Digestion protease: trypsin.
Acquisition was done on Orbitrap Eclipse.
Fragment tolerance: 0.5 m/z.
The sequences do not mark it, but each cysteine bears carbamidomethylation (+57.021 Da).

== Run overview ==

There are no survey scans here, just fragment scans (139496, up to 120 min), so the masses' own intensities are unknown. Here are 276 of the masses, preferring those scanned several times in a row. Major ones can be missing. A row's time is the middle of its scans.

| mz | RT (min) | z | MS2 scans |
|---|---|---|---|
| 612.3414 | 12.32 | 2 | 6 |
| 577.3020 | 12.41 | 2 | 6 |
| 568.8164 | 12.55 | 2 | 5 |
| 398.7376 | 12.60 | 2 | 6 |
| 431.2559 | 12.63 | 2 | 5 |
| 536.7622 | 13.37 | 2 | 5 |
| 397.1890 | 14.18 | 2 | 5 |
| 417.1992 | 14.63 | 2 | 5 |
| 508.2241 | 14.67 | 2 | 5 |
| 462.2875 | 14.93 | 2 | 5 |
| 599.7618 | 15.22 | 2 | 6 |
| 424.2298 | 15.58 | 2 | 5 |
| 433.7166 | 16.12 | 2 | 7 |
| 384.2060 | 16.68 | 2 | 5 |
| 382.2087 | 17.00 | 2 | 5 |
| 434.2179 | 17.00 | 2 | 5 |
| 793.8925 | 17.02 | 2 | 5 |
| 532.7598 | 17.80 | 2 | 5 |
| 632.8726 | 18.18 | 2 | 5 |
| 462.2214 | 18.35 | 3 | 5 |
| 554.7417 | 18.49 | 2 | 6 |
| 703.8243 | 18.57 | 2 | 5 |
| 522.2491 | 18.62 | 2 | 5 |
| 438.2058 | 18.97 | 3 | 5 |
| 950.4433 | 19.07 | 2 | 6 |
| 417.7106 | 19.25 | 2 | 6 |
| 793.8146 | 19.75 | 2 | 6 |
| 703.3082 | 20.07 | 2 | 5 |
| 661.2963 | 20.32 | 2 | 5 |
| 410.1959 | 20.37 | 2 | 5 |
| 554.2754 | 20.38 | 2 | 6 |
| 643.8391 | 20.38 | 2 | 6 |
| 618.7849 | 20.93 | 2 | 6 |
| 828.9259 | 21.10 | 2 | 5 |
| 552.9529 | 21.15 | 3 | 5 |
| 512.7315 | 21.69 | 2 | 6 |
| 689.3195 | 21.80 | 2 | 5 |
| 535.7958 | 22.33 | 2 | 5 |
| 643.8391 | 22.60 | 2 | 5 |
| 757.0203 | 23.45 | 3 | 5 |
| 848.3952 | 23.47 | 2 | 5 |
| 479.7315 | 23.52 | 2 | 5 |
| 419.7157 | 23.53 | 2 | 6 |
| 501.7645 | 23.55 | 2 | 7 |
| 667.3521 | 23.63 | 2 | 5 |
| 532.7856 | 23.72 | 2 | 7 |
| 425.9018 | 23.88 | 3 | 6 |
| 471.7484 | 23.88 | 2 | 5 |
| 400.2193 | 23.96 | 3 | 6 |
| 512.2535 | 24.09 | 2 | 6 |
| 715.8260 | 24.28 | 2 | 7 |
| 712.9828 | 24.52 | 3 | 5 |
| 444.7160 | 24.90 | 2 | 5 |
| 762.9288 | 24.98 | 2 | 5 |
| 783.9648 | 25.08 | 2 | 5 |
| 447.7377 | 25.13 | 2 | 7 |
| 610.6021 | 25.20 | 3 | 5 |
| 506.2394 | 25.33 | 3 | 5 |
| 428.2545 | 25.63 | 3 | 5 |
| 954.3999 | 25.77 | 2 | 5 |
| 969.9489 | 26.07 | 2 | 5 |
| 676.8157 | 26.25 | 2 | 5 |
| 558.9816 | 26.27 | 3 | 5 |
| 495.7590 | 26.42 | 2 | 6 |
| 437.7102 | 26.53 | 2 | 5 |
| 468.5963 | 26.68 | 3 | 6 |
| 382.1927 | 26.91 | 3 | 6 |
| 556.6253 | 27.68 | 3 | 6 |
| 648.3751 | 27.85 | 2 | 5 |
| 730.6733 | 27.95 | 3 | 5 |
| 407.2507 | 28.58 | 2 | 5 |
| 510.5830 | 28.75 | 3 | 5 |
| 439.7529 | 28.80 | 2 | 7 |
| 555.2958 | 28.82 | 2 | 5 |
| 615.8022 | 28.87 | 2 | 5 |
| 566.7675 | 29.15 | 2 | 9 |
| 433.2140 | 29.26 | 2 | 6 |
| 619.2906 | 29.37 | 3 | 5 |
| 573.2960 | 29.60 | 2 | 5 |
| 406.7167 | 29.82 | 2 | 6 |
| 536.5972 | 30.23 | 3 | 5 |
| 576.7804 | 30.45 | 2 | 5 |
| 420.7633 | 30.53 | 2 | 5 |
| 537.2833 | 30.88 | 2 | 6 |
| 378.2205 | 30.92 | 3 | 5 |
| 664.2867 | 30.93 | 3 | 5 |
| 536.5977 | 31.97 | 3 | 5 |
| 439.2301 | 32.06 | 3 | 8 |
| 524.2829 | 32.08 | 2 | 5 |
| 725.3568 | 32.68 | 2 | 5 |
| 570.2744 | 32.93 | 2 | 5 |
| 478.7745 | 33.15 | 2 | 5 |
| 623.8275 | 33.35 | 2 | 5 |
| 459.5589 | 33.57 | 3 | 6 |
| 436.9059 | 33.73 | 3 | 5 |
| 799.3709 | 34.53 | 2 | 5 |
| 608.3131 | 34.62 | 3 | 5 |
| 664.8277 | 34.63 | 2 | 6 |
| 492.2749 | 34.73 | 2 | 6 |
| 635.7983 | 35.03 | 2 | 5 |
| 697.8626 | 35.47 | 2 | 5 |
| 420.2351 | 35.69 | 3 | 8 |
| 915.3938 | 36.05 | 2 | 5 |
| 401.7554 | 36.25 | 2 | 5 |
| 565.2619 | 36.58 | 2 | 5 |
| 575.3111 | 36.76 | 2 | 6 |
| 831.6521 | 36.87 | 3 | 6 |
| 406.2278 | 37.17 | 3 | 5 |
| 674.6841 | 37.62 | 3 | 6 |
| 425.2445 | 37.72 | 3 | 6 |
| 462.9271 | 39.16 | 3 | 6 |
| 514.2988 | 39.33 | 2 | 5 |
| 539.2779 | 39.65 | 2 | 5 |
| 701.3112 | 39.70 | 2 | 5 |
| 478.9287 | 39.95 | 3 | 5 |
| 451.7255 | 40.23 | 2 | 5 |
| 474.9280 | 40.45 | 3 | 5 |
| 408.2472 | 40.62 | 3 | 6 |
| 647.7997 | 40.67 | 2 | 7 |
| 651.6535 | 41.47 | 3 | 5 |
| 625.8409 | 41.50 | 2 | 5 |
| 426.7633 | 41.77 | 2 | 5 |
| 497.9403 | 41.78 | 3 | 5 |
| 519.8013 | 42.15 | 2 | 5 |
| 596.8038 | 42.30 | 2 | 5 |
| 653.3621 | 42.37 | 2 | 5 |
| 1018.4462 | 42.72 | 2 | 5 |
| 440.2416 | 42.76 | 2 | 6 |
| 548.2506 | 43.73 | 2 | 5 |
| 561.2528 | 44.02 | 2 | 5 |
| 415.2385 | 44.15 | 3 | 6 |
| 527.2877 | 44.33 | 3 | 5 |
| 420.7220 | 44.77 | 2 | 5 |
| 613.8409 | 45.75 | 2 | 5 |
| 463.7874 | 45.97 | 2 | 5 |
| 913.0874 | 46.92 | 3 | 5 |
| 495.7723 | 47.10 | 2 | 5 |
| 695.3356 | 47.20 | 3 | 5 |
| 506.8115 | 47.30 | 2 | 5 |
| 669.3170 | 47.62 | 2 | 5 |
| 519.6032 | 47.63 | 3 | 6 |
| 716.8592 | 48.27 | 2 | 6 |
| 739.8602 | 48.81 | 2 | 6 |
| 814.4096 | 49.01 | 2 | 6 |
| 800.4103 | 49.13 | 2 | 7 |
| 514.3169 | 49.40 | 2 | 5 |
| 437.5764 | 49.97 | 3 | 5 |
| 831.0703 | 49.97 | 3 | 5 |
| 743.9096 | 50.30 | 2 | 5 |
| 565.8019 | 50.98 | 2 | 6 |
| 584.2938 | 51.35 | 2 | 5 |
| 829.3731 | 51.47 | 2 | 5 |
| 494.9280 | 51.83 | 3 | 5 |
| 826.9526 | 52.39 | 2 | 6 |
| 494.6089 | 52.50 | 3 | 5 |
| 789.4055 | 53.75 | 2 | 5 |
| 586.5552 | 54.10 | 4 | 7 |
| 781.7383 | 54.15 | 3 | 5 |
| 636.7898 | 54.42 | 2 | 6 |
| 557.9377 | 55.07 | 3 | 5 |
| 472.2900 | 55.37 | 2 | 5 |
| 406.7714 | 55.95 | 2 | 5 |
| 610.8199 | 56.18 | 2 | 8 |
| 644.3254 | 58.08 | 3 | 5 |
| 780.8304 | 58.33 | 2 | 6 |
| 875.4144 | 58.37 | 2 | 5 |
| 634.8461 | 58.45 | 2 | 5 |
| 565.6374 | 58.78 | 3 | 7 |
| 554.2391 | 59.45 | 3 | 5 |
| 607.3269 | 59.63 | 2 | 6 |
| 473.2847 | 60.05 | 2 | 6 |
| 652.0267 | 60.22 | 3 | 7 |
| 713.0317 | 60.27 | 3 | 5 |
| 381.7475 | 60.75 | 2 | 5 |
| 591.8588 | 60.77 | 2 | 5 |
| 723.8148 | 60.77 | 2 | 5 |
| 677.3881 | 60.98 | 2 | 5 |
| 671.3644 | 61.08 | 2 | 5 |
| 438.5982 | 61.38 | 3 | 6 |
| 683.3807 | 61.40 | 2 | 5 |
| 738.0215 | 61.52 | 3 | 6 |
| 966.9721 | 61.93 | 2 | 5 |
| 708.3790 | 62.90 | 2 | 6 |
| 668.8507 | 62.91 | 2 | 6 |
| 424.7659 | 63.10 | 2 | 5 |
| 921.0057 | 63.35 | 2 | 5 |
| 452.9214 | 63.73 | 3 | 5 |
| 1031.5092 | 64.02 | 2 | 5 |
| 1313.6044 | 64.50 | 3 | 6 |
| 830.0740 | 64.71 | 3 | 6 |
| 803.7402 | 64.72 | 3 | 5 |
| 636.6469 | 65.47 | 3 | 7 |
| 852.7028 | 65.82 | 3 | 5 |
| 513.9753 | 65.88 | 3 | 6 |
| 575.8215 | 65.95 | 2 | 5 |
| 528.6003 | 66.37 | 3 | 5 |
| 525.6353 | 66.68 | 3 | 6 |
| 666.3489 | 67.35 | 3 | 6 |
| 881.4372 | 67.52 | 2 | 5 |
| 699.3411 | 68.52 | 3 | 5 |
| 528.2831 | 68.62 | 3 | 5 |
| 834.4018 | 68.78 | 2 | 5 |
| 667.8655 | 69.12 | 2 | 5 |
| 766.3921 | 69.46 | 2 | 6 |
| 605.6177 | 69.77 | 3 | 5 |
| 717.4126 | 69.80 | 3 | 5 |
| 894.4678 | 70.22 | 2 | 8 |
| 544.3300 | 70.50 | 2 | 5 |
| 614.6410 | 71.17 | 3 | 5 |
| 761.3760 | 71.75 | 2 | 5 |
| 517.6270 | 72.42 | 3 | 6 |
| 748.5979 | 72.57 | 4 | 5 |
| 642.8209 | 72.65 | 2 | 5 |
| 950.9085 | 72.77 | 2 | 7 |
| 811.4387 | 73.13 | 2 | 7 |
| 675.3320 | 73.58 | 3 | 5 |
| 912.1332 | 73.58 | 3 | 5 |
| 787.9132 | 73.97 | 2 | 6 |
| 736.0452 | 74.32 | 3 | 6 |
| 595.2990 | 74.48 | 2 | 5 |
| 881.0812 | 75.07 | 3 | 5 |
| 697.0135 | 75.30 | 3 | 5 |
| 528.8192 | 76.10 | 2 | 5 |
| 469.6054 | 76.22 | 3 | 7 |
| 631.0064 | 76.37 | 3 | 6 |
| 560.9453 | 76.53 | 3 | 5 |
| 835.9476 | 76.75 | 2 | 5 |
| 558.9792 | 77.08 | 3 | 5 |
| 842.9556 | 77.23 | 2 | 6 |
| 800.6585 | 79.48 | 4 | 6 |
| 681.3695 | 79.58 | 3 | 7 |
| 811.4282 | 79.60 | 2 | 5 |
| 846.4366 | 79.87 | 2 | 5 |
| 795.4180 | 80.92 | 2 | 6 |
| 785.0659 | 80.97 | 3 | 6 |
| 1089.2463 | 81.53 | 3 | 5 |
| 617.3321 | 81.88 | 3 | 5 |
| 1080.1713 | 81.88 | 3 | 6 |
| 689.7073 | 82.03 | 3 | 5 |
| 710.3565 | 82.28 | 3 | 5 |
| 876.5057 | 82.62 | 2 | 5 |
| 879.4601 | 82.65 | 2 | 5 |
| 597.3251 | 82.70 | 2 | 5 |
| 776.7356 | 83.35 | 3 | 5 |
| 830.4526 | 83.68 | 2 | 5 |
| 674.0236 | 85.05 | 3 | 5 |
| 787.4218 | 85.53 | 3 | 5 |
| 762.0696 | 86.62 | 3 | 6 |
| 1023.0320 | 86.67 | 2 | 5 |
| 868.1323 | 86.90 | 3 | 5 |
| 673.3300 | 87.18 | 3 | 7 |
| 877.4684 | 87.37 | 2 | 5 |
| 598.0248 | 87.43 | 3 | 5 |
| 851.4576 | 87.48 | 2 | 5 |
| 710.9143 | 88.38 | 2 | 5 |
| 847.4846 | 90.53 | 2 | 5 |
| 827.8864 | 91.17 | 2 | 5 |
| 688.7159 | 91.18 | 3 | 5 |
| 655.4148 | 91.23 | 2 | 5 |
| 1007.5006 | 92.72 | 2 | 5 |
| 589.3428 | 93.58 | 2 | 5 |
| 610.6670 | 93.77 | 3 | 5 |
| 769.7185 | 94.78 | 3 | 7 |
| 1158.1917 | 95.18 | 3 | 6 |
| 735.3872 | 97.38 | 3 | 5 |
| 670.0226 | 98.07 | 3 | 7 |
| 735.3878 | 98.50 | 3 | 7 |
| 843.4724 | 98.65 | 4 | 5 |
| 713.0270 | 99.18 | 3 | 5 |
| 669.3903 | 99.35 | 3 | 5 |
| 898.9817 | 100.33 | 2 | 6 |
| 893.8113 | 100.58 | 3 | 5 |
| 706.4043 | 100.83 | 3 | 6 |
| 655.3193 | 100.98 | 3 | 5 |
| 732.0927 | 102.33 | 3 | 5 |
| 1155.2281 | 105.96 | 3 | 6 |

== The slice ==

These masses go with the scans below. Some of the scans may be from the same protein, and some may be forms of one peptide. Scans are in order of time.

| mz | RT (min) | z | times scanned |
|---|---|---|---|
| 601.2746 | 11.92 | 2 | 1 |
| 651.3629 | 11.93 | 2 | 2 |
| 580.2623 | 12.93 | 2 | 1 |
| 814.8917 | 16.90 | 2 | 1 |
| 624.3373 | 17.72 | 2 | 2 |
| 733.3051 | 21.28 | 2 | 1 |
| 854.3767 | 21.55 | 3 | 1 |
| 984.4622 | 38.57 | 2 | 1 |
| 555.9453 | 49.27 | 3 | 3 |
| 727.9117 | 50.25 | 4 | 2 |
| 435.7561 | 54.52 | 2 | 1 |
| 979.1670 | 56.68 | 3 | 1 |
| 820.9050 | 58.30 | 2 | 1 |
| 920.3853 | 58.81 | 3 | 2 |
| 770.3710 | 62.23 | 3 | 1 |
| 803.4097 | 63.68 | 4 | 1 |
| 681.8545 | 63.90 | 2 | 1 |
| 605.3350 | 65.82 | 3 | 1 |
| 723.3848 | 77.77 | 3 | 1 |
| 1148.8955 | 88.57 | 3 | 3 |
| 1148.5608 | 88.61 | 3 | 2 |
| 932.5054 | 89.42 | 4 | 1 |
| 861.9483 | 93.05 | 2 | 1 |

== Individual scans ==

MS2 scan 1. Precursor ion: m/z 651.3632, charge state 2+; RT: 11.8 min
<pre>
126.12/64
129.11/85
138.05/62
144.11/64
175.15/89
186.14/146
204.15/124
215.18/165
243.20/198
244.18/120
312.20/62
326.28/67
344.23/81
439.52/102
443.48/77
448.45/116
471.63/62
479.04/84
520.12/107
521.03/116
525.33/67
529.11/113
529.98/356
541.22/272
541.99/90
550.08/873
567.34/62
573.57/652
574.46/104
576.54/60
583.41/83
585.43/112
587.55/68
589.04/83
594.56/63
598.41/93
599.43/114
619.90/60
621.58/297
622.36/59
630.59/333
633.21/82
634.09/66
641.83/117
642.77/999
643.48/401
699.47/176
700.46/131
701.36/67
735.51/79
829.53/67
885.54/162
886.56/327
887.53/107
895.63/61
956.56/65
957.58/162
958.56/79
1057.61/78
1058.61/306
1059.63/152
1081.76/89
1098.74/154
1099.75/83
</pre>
Match: IETQKQTLNAR [85%] or something else [15%]
Ions assigned:
y1: 175.15
b2: 243.20
b3: 344.23
b7: 829.53
b3-H2O: 326.28
b5-NH3: 583.41
a2: 215.18
precursor-H2O^2+: 642.77

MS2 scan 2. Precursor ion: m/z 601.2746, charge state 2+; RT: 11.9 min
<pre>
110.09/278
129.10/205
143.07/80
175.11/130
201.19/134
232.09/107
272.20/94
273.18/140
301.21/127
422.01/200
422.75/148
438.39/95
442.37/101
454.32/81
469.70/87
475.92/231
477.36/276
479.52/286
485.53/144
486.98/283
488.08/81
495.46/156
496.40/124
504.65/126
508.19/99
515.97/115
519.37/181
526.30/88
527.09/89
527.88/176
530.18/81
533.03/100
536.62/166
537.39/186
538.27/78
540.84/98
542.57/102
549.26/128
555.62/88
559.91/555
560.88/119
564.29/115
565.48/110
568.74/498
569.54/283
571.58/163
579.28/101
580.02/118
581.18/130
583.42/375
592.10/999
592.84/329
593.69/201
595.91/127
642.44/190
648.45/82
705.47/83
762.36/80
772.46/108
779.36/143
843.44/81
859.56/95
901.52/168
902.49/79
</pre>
Match: HYGEHVCTAK [60%] or something else [40%]
Ions assigned:
y8: 901.52
y9^2+: 533.03
b2: 301.21
y1-H2O: 129.10
y2-NH3: 201.19
b6-H2O: 705.47
a2: 273.18
precursor-H2O^2+: 592.10
y8 M+1: 902.49

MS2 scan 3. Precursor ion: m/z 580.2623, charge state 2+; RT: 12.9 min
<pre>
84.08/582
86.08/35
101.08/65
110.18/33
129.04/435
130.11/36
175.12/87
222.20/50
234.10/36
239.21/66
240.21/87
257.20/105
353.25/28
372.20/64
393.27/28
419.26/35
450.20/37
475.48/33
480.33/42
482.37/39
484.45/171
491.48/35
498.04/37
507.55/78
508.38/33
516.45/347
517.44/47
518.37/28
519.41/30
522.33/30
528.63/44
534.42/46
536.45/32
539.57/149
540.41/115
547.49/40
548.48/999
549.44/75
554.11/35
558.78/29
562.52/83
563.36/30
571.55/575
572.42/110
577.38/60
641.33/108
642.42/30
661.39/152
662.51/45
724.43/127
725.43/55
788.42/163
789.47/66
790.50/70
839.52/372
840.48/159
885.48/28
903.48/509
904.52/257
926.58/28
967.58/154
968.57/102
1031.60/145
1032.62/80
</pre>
Match: QEEEKM[+15.9949]HGR [50%] or something else [50%]
Ions assigned:
y1: 175.12
y4: 516.45
y8: 1031.60
y7-NH3: 885.48
b2-H2O: 240.21
b8-H2O: 967.58
a1: 101.08
precursor-H2O^2+: 571.55
imm. H: 110.18
y4 M+1: 517.44
y8 M+1: 1032.62

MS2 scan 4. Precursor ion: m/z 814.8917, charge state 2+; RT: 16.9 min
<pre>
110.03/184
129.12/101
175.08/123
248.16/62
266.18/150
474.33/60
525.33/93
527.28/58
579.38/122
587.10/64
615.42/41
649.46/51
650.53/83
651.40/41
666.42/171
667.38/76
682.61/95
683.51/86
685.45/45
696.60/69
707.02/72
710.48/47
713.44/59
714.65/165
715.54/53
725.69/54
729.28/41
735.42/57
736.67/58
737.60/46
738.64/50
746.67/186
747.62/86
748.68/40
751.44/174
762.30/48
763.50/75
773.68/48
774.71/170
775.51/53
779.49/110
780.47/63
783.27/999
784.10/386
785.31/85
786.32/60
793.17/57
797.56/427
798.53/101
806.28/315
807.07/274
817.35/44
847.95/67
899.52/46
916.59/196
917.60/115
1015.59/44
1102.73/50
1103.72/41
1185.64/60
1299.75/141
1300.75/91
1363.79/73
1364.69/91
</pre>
Match: HKNM[+15.9949]SVHLSPCFR [99%]
Ions assigned:
y1: 175.08
y4: 579.38
y5: 666.42
y6: 779.49
y7: 916.59
y8: 1015.59
y9: 1102.73
y11: 1363.79
y11^2+: 682.61
y12^2+: 746.67
b2: 266.18
b4: 527.28
b6: 713.44
y5-NH3: 649.46
y7-NH3: 899.52
b2-H2O: 248.16
a6: 685.45
precursor-H2O^2+: 806.28
y5 M+1: 667.38
y6 M+1: 780.47
y7 M+1: 917.60
y9 M+1: 1103.72

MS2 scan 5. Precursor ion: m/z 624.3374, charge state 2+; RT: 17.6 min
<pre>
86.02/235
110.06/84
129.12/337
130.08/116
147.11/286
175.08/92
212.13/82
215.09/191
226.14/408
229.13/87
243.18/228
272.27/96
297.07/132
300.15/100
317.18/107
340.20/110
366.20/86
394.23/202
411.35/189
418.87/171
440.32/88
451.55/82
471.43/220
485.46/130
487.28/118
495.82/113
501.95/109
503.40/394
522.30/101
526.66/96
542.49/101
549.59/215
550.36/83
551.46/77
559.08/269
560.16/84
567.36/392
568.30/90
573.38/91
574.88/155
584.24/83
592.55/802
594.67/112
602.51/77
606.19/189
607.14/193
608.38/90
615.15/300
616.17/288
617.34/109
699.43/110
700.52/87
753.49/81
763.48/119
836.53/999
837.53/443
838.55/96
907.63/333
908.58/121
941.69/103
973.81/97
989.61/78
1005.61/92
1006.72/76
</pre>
Match: LENKM[+15.9949]EGIGLK [99%]
Ions assigned:
y1: 147.11
y3: 317.18
y5: 487.28
y7: 763.48
y9: 1005.61
y9^2+: 503.40
b2: 243.18
b4: 485.46
y1-H2O: 129.12
b3-NH3: 340.20
a2: 215.09
precursor-H2O^2+: 615.15

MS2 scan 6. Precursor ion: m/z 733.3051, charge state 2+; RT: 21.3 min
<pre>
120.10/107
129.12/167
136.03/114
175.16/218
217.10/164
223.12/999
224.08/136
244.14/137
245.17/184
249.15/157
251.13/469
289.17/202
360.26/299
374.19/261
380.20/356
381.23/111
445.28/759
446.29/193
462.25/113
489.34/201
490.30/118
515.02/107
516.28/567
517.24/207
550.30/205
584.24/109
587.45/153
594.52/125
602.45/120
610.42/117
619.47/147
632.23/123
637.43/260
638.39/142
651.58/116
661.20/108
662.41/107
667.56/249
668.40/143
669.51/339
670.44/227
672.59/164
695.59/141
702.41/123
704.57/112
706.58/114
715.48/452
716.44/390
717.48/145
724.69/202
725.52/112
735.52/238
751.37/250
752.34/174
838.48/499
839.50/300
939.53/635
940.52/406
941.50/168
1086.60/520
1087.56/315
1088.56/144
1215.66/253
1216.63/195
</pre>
Match: SYEFTSNSCSQR [99%]
Ions assigned:
y1: 175.16
y4: 550.30
y5: 637.43
y6: 751.37
y7: 838.48
y8: 939.53
y9: 1086.60
y10: 1215.66
b2: 251.13
b3: 380.20
b6: 715.48
y5-H2O: 619.47
b5-H2O: 610.42
a2: 223.12
precursor-H2O^2+: 724.69
imm. F: 120.10
imm. Y: 136.03
b3 M+1: 381.23
y5 M+1: 638.39
y7 M+1: 839.50
y8 M+1: 940.52
y9 M+1: 1087.56
y10 M+1: 1216.63

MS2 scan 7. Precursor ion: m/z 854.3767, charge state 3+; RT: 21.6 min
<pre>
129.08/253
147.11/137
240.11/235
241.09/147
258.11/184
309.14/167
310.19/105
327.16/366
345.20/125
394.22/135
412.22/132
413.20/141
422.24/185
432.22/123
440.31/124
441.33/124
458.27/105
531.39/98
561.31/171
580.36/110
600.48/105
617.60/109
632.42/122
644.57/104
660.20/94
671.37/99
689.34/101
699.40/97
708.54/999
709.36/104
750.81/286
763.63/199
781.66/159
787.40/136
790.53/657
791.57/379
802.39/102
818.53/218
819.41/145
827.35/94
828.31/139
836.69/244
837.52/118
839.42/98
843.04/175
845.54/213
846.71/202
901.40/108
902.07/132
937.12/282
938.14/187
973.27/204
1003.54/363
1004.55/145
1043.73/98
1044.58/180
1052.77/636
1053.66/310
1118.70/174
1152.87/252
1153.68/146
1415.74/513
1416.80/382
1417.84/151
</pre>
Match: EQSICAAEEQPAEDGQGETNKNR [99%]
Ions assigned:
y4: 531.39
y5: 632.42
y7: 818.53
y9: 1003.54
y10: 1118.70
y12^2+: 660.20
y13: 1415.74
y13^2+: 708.54
y17^2+: 937.12
y19^2+: 1052.77
y21^2+: 1152.87
b2: 258.11
b3: 345.20
b4: 458.27
b6: 689.34
b2-H2O: 240.11
b3-H2O: 327.16
b6-H2O: 671.37
b4-H2O or y12^3+: 440.31
y7 M+1: 819.41
y9 M+1: 1004.55
y13 M+1: 1416.80

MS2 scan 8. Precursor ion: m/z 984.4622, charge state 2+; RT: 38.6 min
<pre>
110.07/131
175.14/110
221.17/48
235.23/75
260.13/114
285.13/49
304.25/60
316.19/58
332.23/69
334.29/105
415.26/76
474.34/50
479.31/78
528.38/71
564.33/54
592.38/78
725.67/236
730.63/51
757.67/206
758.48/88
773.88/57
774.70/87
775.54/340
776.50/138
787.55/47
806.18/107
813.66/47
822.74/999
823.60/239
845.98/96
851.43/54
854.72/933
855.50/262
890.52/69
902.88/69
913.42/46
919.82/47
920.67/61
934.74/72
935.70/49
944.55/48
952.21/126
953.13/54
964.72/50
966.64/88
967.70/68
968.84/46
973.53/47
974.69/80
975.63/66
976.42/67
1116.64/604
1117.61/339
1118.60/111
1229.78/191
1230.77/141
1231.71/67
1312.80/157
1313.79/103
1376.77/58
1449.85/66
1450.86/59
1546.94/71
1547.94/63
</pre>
Match: VCPPHM[+15.9949]LPEDGANLSSAR selected as M+1 [99%]
Ions assigned:
y1: 175.14
y8: 775.54
y9: 890.52
y11: 1116.64
y12: 1229.78
y13: 1376.77
y14^2+: 757.67
y15^2+: 806.18
y16^2+: 854.72
y17^2+: 934.74
b2: 260.13
b7: 851.43
b14^2+: 774.70
y3-NH3: 316.19
a8: 920.67
imm. H: 110.07
y8 M+1: 776.50
y11 M+1: 1117.61
y12 M+1: 1230.77

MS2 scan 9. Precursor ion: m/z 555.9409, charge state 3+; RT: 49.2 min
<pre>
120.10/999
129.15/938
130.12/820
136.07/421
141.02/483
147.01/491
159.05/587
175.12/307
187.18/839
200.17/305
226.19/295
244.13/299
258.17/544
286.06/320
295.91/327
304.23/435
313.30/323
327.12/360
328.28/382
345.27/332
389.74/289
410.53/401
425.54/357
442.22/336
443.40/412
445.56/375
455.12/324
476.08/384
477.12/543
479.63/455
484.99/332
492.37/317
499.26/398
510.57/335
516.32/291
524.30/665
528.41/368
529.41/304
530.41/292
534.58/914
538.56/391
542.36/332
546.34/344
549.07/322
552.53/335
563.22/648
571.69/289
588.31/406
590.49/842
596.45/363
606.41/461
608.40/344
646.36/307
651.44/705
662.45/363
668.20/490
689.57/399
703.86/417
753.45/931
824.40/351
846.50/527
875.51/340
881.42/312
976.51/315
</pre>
Match: ADALQAGASQFETSAAK [99%]
Ions assigned:
y6: 606.41
y7: 753.45
y8: 881.42
y9^2+: 484.99
y11^2+: 549.07
b2: 187.18
b3: 258.17
b5: 499.26
b14^2+: 689.57
y1-H2O: 129.15
y2-H2O: 200.17
a2: 159.05
imm. F: 120.10

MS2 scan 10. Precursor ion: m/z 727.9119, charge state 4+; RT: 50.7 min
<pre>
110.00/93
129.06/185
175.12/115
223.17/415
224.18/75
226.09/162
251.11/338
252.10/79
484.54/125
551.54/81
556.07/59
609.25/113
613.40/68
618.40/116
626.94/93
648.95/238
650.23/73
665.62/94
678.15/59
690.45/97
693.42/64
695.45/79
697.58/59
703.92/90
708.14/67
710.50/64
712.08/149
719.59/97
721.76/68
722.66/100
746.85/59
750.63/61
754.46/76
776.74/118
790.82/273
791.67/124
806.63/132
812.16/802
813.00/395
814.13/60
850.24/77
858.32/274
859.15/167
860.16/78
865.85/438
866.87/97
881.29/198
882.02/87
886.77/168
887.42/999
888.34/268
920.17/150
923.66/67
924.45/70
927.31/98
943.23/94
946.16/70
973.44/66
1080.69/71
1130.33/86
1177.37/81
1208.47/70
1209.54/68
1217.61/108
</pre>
Match: RPPPALALAGLCLLALPAAAASYFGLTGR [70%] or something else [30%]
Ions assigned:
y1: 175.12
y6: 650.23
b9: 887.42
b12: 1217.61
b12^2+: 609.25
b14^2+: 722.66
a1: 129.06
a2: 226.09
b23^2+ or y23-H2O^2+: 1130.33
b9 M+1: 888.34

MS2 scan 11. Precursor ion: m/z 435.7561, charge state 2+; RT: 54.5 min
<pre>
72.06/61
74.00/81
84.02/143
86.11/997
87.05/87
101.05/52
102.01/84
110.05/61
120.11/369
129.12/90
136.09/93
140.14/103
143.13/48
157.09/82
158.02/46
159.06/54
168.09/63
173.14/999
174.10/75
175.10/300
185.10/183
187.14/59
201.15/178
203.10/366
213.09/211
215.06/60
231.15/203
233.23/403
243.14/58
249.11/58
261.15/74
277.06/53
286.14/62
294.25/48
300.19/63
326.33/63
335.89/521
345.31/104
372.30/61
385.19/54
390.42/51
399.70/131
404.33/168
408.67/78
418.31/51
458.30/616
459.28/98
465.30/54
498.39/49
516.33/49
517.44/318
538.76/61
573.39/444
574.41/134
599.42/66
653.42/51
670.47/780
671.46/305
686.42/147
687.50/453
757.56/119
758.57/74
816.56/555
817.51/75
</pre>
Match: SLPDLGLR [85%] or something else [15%]
Ions assigned:
y1: 175.10
y3: 345.31
y4: 458.30
y5: 573.39
y6: 670.47
y6^2+: 335.89
b2: 201.15
y1-H2O: 157.09
y6-NH3: 653.42
a2: 173.14
imm. L/I: 86.11
y4 M+1: 459.28
y5 M+1: 574.41
y6 M+1: 671.46

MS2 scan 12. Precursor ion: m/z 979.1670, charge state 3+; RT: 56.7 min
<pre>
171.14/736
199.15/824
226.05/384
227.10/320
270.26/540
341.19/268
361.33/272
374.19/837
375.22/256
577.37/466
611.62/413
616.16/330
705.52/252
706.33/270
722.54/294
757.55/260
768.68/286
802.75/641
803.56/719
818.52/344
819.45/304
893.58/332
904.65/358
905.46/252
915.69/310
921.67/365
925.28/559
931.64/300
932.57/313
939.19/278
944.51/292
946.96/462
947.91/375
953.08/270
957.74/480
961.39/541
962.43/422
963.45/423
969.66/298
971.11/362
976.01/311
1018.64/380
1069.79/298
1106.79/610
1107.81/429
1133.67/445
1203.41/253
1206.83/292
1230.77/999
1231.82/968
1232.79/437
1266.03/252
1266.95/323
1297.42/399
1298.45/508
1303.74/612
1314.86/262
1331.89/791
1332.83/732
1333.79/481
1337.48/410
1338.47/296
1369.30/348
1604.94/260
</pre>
Match: VVAAPQRPGTEPQPEM[+15.9949]PDTVLQSETLK selected as M+1 [70%] or VVAAPQRPGTEPQ[+0.9840]PEM[+15.9949]PDTVLQSETLK [10%] or VVAAPQRPGTEPQPEM[+15.9949]PDTVLQ[+0.9840]SETLK [10%] or something else [10%]
Ions assigned for the first candidate:
y3: 361.33
y5: 577.37
y7: 818.52
y9: 1018.64
y10: 1133.67
y11: 1230.77
y14^2+: 802.75
b2: 199.15
b3: 270.26
b4: 341.19
b7: 722.54
b13: 1331.89
y6 or b7-NH3: 705.52
y11 M+1: 1231.82
b13 M+1: 1332.83

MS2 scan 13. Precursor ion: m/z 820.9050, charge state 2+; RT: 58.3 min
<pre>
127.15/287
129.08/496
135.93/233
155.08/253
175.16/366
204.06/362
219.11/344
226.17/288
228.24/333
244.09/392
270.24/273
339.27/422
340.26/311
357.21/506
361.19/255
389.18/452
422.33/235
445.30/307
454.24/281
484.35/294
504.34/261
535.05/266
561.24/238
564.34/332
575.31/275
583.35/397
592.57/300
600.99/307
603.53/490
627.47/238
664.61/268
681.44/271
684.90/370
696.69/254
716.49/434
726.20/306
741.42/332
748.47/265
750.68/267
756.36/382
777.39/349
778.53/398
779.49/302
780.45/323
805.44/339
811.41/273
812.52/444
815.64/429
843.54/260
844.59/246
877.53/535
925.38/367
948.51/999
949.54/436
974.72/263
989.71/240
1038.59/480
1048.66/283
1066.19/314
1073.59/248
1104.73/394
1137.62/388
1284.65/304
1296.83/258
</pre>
Match: DKLFVINEVCEM[+15.9949]K [99%]
Ions assigned:
y4: 583.35
y6: 811.41
y7: 925.38
y8: 1038.59
y9: 1137.62
y10: 1284.65
b2: 244.09
b3: 357.21
b4: 504.34
b5: 603.53
b6: 716.49
y1-H2O: 129.08
y7-H2O^2+: 454.24
b2-H2O: 226.17
b3-H2O: 339.27
a5: 575.31

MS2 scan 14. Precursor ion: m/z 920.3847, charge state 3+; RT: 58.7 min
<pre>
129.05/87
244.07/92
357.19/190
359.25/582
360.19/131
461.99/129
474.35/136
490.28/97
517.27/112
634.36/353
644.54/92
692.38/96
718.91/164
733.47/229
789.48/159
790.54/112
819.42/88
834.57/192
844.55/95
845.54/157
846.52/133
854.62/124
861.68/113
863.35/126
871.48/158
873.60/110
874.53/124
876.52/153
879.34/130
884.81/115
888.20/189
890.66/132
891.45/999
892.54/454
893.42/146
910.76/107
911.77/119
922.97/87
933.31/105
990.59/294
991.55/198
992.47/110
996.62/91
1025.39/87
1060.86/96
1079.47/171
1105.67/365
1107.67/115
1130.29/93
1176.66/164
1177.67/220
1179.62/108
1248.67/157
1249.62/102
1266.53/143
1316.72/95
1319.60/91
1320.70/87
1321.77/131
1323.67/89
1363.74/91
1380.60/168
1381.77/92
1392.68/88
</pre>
Match: QDLCGSQTCDTLGM[+15.9949]ADVGTVCDPSR [99%]
Ions assigned:
y3: 359.25
y4: 474.35
y5: 634.36
y6: 733.47
y7: 834.57
y8: 891.45
y9: 990.59
y10: 1105.67
y11: 1176.66
y12: 1323.67
y13: 1380.60
b2: 244.07
b3: 357.19
b4: 517.27
b7: 789.48
b8: 890.66
b11: 1266.53
b13^2+: 718.91
y8-NH3: 874.53
b16-H2O^2+: 876.52
y3 M+1: 360.19
y8 M+1: 892.54
y9 M+1: 991.55
y13 M+1: 1381.77

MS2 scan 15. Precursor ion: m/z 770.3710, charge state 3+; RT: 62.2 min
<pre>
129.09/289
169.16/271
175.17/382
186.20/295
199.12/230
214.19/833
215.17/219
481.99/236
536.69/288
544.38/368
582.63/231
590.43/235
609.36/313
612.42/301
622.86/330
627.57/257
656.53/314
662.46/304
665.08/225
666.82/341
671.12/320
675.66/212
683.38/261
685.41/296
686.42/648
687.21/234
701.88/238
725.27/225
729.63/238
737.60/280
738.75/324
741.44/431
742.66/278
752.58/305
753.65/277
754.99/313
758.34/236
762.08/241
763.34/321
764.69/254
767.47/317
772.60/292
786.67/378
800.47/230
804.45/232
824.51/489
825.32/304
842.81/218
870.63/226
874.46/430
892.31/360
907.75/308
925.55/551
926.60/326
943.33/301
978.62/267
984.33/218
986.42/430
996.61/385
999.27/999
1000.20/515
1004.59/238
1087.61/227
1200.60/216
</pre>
Match: VVCFNHDNTLLATGGTDGYVR [99%]
Ions assigned:
y1: 175.17
y5: 609.36
y7: 767.47
y8: 824.51
y9: 925.55
y10: 996.61
y13^2+: 662.46
y20^3+: 737.60
b2: 199.12
b8: 986.42
b9: 1087.61
b9^2+: 544.38
b10: 1200.60
b15^2+: 800.47
precursor-H2O^3+: 764.69
y8 M+1: 825.32
y9 M+1: 926.60

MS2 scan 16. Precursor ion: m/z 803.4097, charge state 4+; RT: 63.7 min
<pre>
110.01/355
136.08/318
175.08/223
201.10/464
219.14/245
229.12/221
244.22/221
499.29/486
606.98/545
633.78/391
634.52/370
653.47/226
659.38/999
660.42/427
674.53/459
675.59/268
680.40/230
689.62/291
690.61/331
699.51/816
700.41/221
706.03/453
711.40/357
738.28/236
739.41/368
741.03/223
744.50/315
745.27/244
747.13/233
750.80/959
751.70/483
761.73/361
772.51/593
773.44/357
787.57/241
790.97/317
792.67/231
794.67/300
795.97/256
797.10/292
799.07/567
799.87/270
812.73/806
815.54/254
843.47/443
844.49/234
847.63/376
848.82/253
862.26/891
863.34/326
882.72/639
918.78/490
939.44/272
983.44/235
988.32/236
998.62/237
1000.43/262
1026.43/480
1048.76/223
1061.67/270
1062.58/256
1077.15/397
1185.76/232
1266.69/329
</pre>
Match: AFLM[+15.9949]QHAPANDYLVTSHIHLHVPEGATPK [99%]
Ions assigned:
y2: 244.22
y7: 699.51
y11: 1185.76
y14^2+: 761.73
y15^2+: 812.73
y16^2+: 862.26
y17^2+: 918.78
y18^2+: 1000.43
y27^3+: 998.62
b2: 219.14
b6: 744.50
b7: 815.54
b9: 983.44
b14^2+: 794.67
b2-H2O: 201.10
y10 or y19-H2O^2+: 1048.76
precursor-H2O^4+: 799.07
imm. H: 110.01
imm. Y: 136.08
y7 M+1: 700.41

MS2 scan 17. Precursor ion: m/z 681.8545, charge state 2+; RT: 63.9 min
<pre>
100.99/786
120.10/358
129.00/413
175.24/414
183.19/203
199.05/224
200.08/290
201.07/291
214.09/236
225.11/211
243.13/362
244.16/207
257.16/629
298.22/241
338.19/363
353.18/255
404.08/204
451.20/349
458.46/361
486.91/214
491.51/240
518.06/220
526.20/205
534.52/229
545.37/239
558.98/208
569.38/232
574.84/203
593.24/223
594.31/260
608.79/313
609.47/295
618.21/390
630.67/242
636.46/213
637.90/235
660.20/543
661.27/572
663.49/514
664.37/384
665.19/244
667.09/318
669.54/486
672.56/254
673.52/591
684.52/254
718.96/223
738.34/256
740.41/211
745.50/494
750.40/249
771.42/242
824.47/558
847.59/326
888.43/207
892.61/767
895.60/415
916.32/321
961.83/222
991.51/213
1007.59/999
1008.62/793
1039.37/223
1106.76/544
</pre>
Match: GAQVDFSQELIR [85%] or something else [15%]
Ions assigned:
y1: 175.24
y6: 745.50
y7: 892.61
y8: 1007.59
y9: 1106.76
b2: 129.00
b3: 257.16
b4-H2O: 338.19
a2: 100.99
b6 or y10^2+: 618.21
imm. F: 120.10
y8 M+1: 1008.62

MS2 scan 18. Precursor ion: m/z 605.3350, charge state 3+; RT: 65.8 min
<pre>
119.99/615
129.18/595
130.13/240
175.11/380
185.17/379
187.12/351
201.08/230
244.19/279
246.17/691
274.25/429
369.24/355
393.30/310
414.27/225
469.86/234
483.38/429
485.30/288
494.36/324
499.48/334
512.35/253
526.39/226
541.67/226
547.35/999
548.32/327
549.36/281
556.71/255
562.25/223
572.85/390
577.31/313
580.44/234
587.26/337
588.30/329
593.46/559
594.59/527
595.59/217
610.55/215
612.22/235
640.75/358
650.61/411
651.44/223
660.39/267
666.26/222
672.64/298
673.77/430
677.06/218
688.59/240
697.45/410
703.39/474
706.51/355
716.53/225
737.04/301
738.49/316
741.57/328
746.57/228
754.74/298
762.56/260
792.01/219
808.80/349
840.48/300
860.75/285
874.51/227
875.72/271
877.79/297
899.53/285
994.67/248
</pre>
Match: SWETKPGLLVGVPGM[+15.9949]VK [90%]
Ions assigned:
y2: 246.17
y3: 393.30
y5: 547.35
y7: 703.39
y14^2+: 706.51
b8: 899.53
b10^2+: 556.71
y1-H2O: 129.18
b2 or y5^2+: 274.25
y5 M+1: 548.32

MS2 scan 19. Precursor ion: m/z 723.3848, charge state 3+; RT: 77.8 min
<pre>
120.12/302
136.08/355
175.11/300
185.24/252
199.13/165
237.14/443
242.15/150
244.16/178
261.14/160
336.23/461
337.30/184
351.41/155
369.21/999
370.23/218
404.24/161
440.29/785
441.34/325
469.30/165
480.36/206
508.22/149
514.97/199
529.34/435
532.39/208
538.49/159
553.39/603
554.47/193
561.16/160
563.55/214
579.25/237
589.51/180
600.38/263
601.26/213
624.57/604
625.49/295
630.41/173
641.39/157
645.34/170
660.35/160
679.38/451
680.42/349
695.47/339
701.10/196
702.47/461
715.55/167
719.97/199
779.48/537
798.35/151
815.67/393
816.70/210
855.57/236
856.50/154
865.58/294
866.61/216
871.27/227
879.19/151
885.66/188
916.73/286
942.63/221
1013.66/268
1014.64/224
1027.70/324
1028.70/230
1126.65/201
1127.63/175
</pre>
Match: VHVPVLGLVQNM[+15.9949]SVFQCPK [99%]
Ions assigned:
y2: 244.16
y3: 404.24
y5: 679.38
y7: 865.58
y9: 1126.65
b2: 237.14
b3: 336.23
b6: 645.34
b7: 702.47
b8: 815.67
b5 or y4: 532.39
imm. F: 120.12
b8 M+1: 816.70
y9 M+1: 1127.63

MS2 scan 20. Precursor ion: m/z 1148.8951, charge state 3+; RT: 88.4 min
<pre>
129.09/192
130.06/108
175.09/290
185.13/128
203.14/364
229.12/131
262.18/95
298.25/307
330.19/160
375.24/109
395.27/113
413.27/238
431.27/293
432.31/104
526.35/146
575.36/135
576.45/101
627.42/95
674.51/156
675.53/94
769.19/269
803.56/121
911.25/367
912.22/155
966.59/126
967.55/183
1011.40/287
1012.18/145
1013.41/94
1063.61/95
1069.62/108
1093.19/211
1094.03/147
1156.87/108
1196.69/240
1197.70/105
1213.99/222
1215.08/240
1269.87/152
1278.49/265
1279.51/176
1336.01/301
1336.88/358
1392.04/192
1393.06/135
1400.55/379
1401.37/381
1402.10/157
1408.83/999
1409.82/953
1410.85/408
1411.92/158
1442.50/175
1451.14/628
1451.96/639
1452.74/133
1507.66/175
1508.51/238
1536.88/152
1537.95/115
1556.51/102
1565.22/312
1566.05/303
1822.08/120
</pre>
Match: TTIDLTEDENQYSIGN[+0.9840]LKPDTEYEVSLISR [70%] or TTIDLTEDEN[+0.9840]QYSIGNLKPDTEYEVSLISR [15%] or something else [15%]
Ions assigned for the first candidate:
y1: 175.09
y2: 262.18
y3: 375.24
y5: 575.36
y6: 674.51
y7: 803.56
y8: 966.59
y10: 1196.69
y12: 1408.83
y13: 1536.88
y13^2+: 769.19
y16: 1822.08
y16^2+: 911.25
y18^2+: 1011.40
y19^2+: 1093.19
y21^2+: 1213.99
y22^2+: 1278.49
y23^2+: 1336.01
y24^2+: 1400.55
y25^2+: 1451.14
y26^2+: 1507.66
y27^2+: 1565.22
b2: 203.14
b4: 431.27
y22-H2O^2+: 1269.87
y27-H2O^2+: 1556.51
b2-H2O: 185.13
b3-H2O: 298.25
b4-H2O: 413.27
b5-H2O: 526.35
b6-H2O: 627.42
b4 M+1: 432.31
y10 M+1: 1197.70
y12 M+1: 1409.82
y13 M+1: 1537.95

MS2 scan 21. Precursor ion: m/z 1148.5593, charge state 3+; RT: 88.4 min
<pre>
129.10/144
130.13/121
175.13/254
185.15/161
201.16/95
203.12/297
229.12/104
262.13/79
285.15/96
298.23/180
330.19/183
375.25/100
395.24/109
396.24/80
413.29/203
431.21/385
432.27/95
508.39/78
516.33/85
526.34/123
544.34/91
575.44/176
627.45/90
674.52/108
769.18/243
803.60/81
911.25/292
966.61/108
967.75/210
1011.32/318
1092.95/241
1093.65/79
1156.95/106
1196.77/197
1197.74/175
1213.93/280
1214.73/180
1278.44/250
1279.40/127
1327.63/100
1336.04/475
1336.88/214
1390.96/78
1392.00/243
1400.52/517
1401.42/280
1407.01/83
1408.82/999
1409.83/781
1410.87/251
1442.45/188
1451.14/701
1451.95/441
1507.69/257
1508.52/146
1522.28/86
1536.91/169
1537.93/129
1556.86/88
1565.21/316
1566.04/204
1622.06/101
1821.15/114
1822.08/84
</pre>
Match: TTIDLTEDENQYSIGNLKPDTEYEVSLISR [99%]
Ions assigned:
y1: 175.13
y2: 262.13
y3: 375.25
y5: 575.44
y6: 674.52
y8: 966.61
y10: 1196.77
y12: 1408.82
y13: 1536.91
y13^2+: 769.18
y16^2+: 911.25
y18^2+: 1011.32
y19^2+: 1092.95
y20^2+: 1156.95
y21^2+: 1213.93
y22^2+: 1278.44
y23^2+: 1336.04
y24^2+: 1400.52
y25^2+: 1451.14
y26^2+: 1507.69
y27^2+: 1565.21
b2: 203.12
b4: 431.21
b5: 544.34
y24-H2O^2+: 1390.96
b2-H2O: 185.15
b3-H2O: 298.23
b4-H2O: 413.29
b5-H2O: 526.34
a5: 516.33
y17^2+ or y25^3+: 967.75
b4 M+1: 432.27
y10 M+1: 1197.74
y12 M+1: 1409.83
y13 M+1: 1537.93

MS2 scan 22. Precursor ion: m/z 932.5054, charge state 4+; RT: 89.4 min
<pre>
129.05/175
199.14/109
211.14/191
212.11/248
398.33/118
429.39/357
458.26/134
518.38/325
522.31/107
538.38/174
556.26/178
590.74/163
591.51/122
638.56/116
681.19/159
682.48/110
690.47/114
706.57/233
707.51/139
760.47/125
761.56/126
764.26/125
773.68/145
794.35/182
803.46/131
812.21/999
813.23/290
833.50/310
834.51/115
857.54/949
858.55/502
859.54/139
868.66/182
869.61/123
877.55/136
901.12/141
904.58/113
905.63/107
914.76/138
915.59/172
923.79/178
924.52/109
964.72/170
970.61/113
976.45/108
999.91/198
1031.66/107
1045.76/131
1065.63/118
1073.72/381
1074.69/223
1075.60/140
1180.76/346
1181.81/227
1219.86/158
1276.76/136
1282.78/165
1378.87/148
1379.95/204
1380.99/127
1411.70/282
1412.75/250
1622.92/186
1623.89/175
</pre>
Match: ASPATQPPPLLPPSATGPDATVGGPAPTPLLPPSATASVK [60%] or something else [40%]
Ions assigned:
y8: 760.47
y9: 857.54
y9^2+: 429.39
y10: 970.61
y12: 1180.76
y14: 1378.87
b6: 556.26
b11: 1073.72
y11-H2O: 1065.63
b6-H2O: 538.38
y9 M+1: 858.55
b11 M+1: 1074.69
y12 M+1: 1181.81

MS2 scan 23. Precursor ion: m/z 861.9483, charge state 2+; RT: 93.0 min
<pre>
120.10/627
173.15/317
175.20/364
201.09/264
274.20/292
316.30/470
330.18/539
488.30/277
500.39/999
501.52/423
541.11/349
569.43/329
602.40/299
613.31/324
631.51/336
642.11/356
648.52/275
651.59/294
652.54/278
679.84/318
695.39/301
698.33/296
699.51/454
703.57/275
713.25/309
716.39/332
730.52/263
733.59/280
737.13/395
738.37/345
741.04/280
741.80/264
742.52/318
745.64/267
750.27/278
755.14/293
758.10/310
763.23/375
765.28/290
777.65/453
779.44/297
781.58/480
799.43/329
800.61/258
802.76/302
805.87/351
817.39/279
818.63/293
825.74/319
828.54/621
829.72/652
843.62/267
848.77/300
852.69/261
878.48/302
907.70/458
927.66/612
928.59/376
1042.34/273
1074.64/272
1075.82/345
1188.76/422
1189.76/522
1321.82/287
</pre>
Match: GEKGEPGLRGEIGNPGR [90%] or SIDAFNFVSQLPEVR selected as M+1 [5%]
Ions assigned for the first candidate:
y1: 175.20
y5: 500.39
y6: 613.31
y7: 742.52
y8: 799.43
y5 M+1: 501.52

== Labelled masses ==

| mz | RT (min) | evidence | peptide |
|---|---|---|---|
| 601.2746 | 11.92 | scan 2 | HYGEHVCTAK (uncertain) |
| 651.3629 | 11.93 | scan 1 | IETQKQTLNAR |
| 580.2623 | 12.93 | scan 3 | QEEEKM[+15.9949]HGR (only a guess) |
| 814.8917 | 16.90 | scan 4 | HKNM[+15.9949]SVHLSPCFR |
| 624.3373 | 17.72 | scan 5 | LENKM[+15.9949]EGIGLK |
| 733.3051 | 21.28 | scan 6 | SYEFTSNSCSQR |
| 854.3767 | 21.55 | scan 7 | EQSICAAEEQPAEDGQGETNKNR |
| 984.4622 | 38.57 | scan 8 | VCPPHM[+15.9949]LPEDGANLSSAR selected as M+1 |
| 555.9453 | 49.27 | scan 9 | ADALQAGASQFETSAAK |
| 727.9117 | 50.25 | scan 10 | RPPPALALAGLCLLALPAAAASYFGLTGR (uncertain) |
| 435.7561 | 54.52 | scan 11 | SLPDLGLR |
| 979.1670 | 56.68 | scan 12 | VVAAPQRPGTEPQPEM[+15.9949]PDTVLQSETLK selected as M+1 (modification uncertain) |
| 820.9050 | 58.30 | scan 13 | DKLFVINEVCEM[+15.9949]K |
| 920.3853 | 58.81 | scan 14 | QDLCGSQTCDTLGM[+15.9949]ADVGTVCDPSR |
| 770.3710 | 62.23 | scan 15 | VVCFNHDNTLLATGGTDGYVR |
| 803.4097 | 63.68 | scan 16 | AFLM[+15.9949]QHAPANDYLVTSHIHLHVPEGATPK |
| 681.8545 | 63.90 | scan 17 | GAQVDFSQELIR |
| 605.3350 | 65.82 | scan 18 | SWETKPGLLVGVPGM[+15.9949]VK |
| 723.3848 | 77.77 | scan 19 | VHVPVLGLVQNM[+15.9949]SVFQCPK |
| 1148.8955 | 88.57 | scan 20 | TTIDLTEDENQYSIGN[+0.9840]LKPDTEYEVSLISR (uncertain) |
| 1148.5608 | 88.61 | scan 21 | TTIDLTEDENQYSIGNLKPDTEYEVSLISR |
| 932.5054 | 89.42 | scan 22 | ASPATQPPPLLPPSATGPDATVGGPAPTPLLPPSATASVK (uncertain) |
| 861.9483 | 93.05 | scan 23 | GEKGEPGLRGEIGNPGR |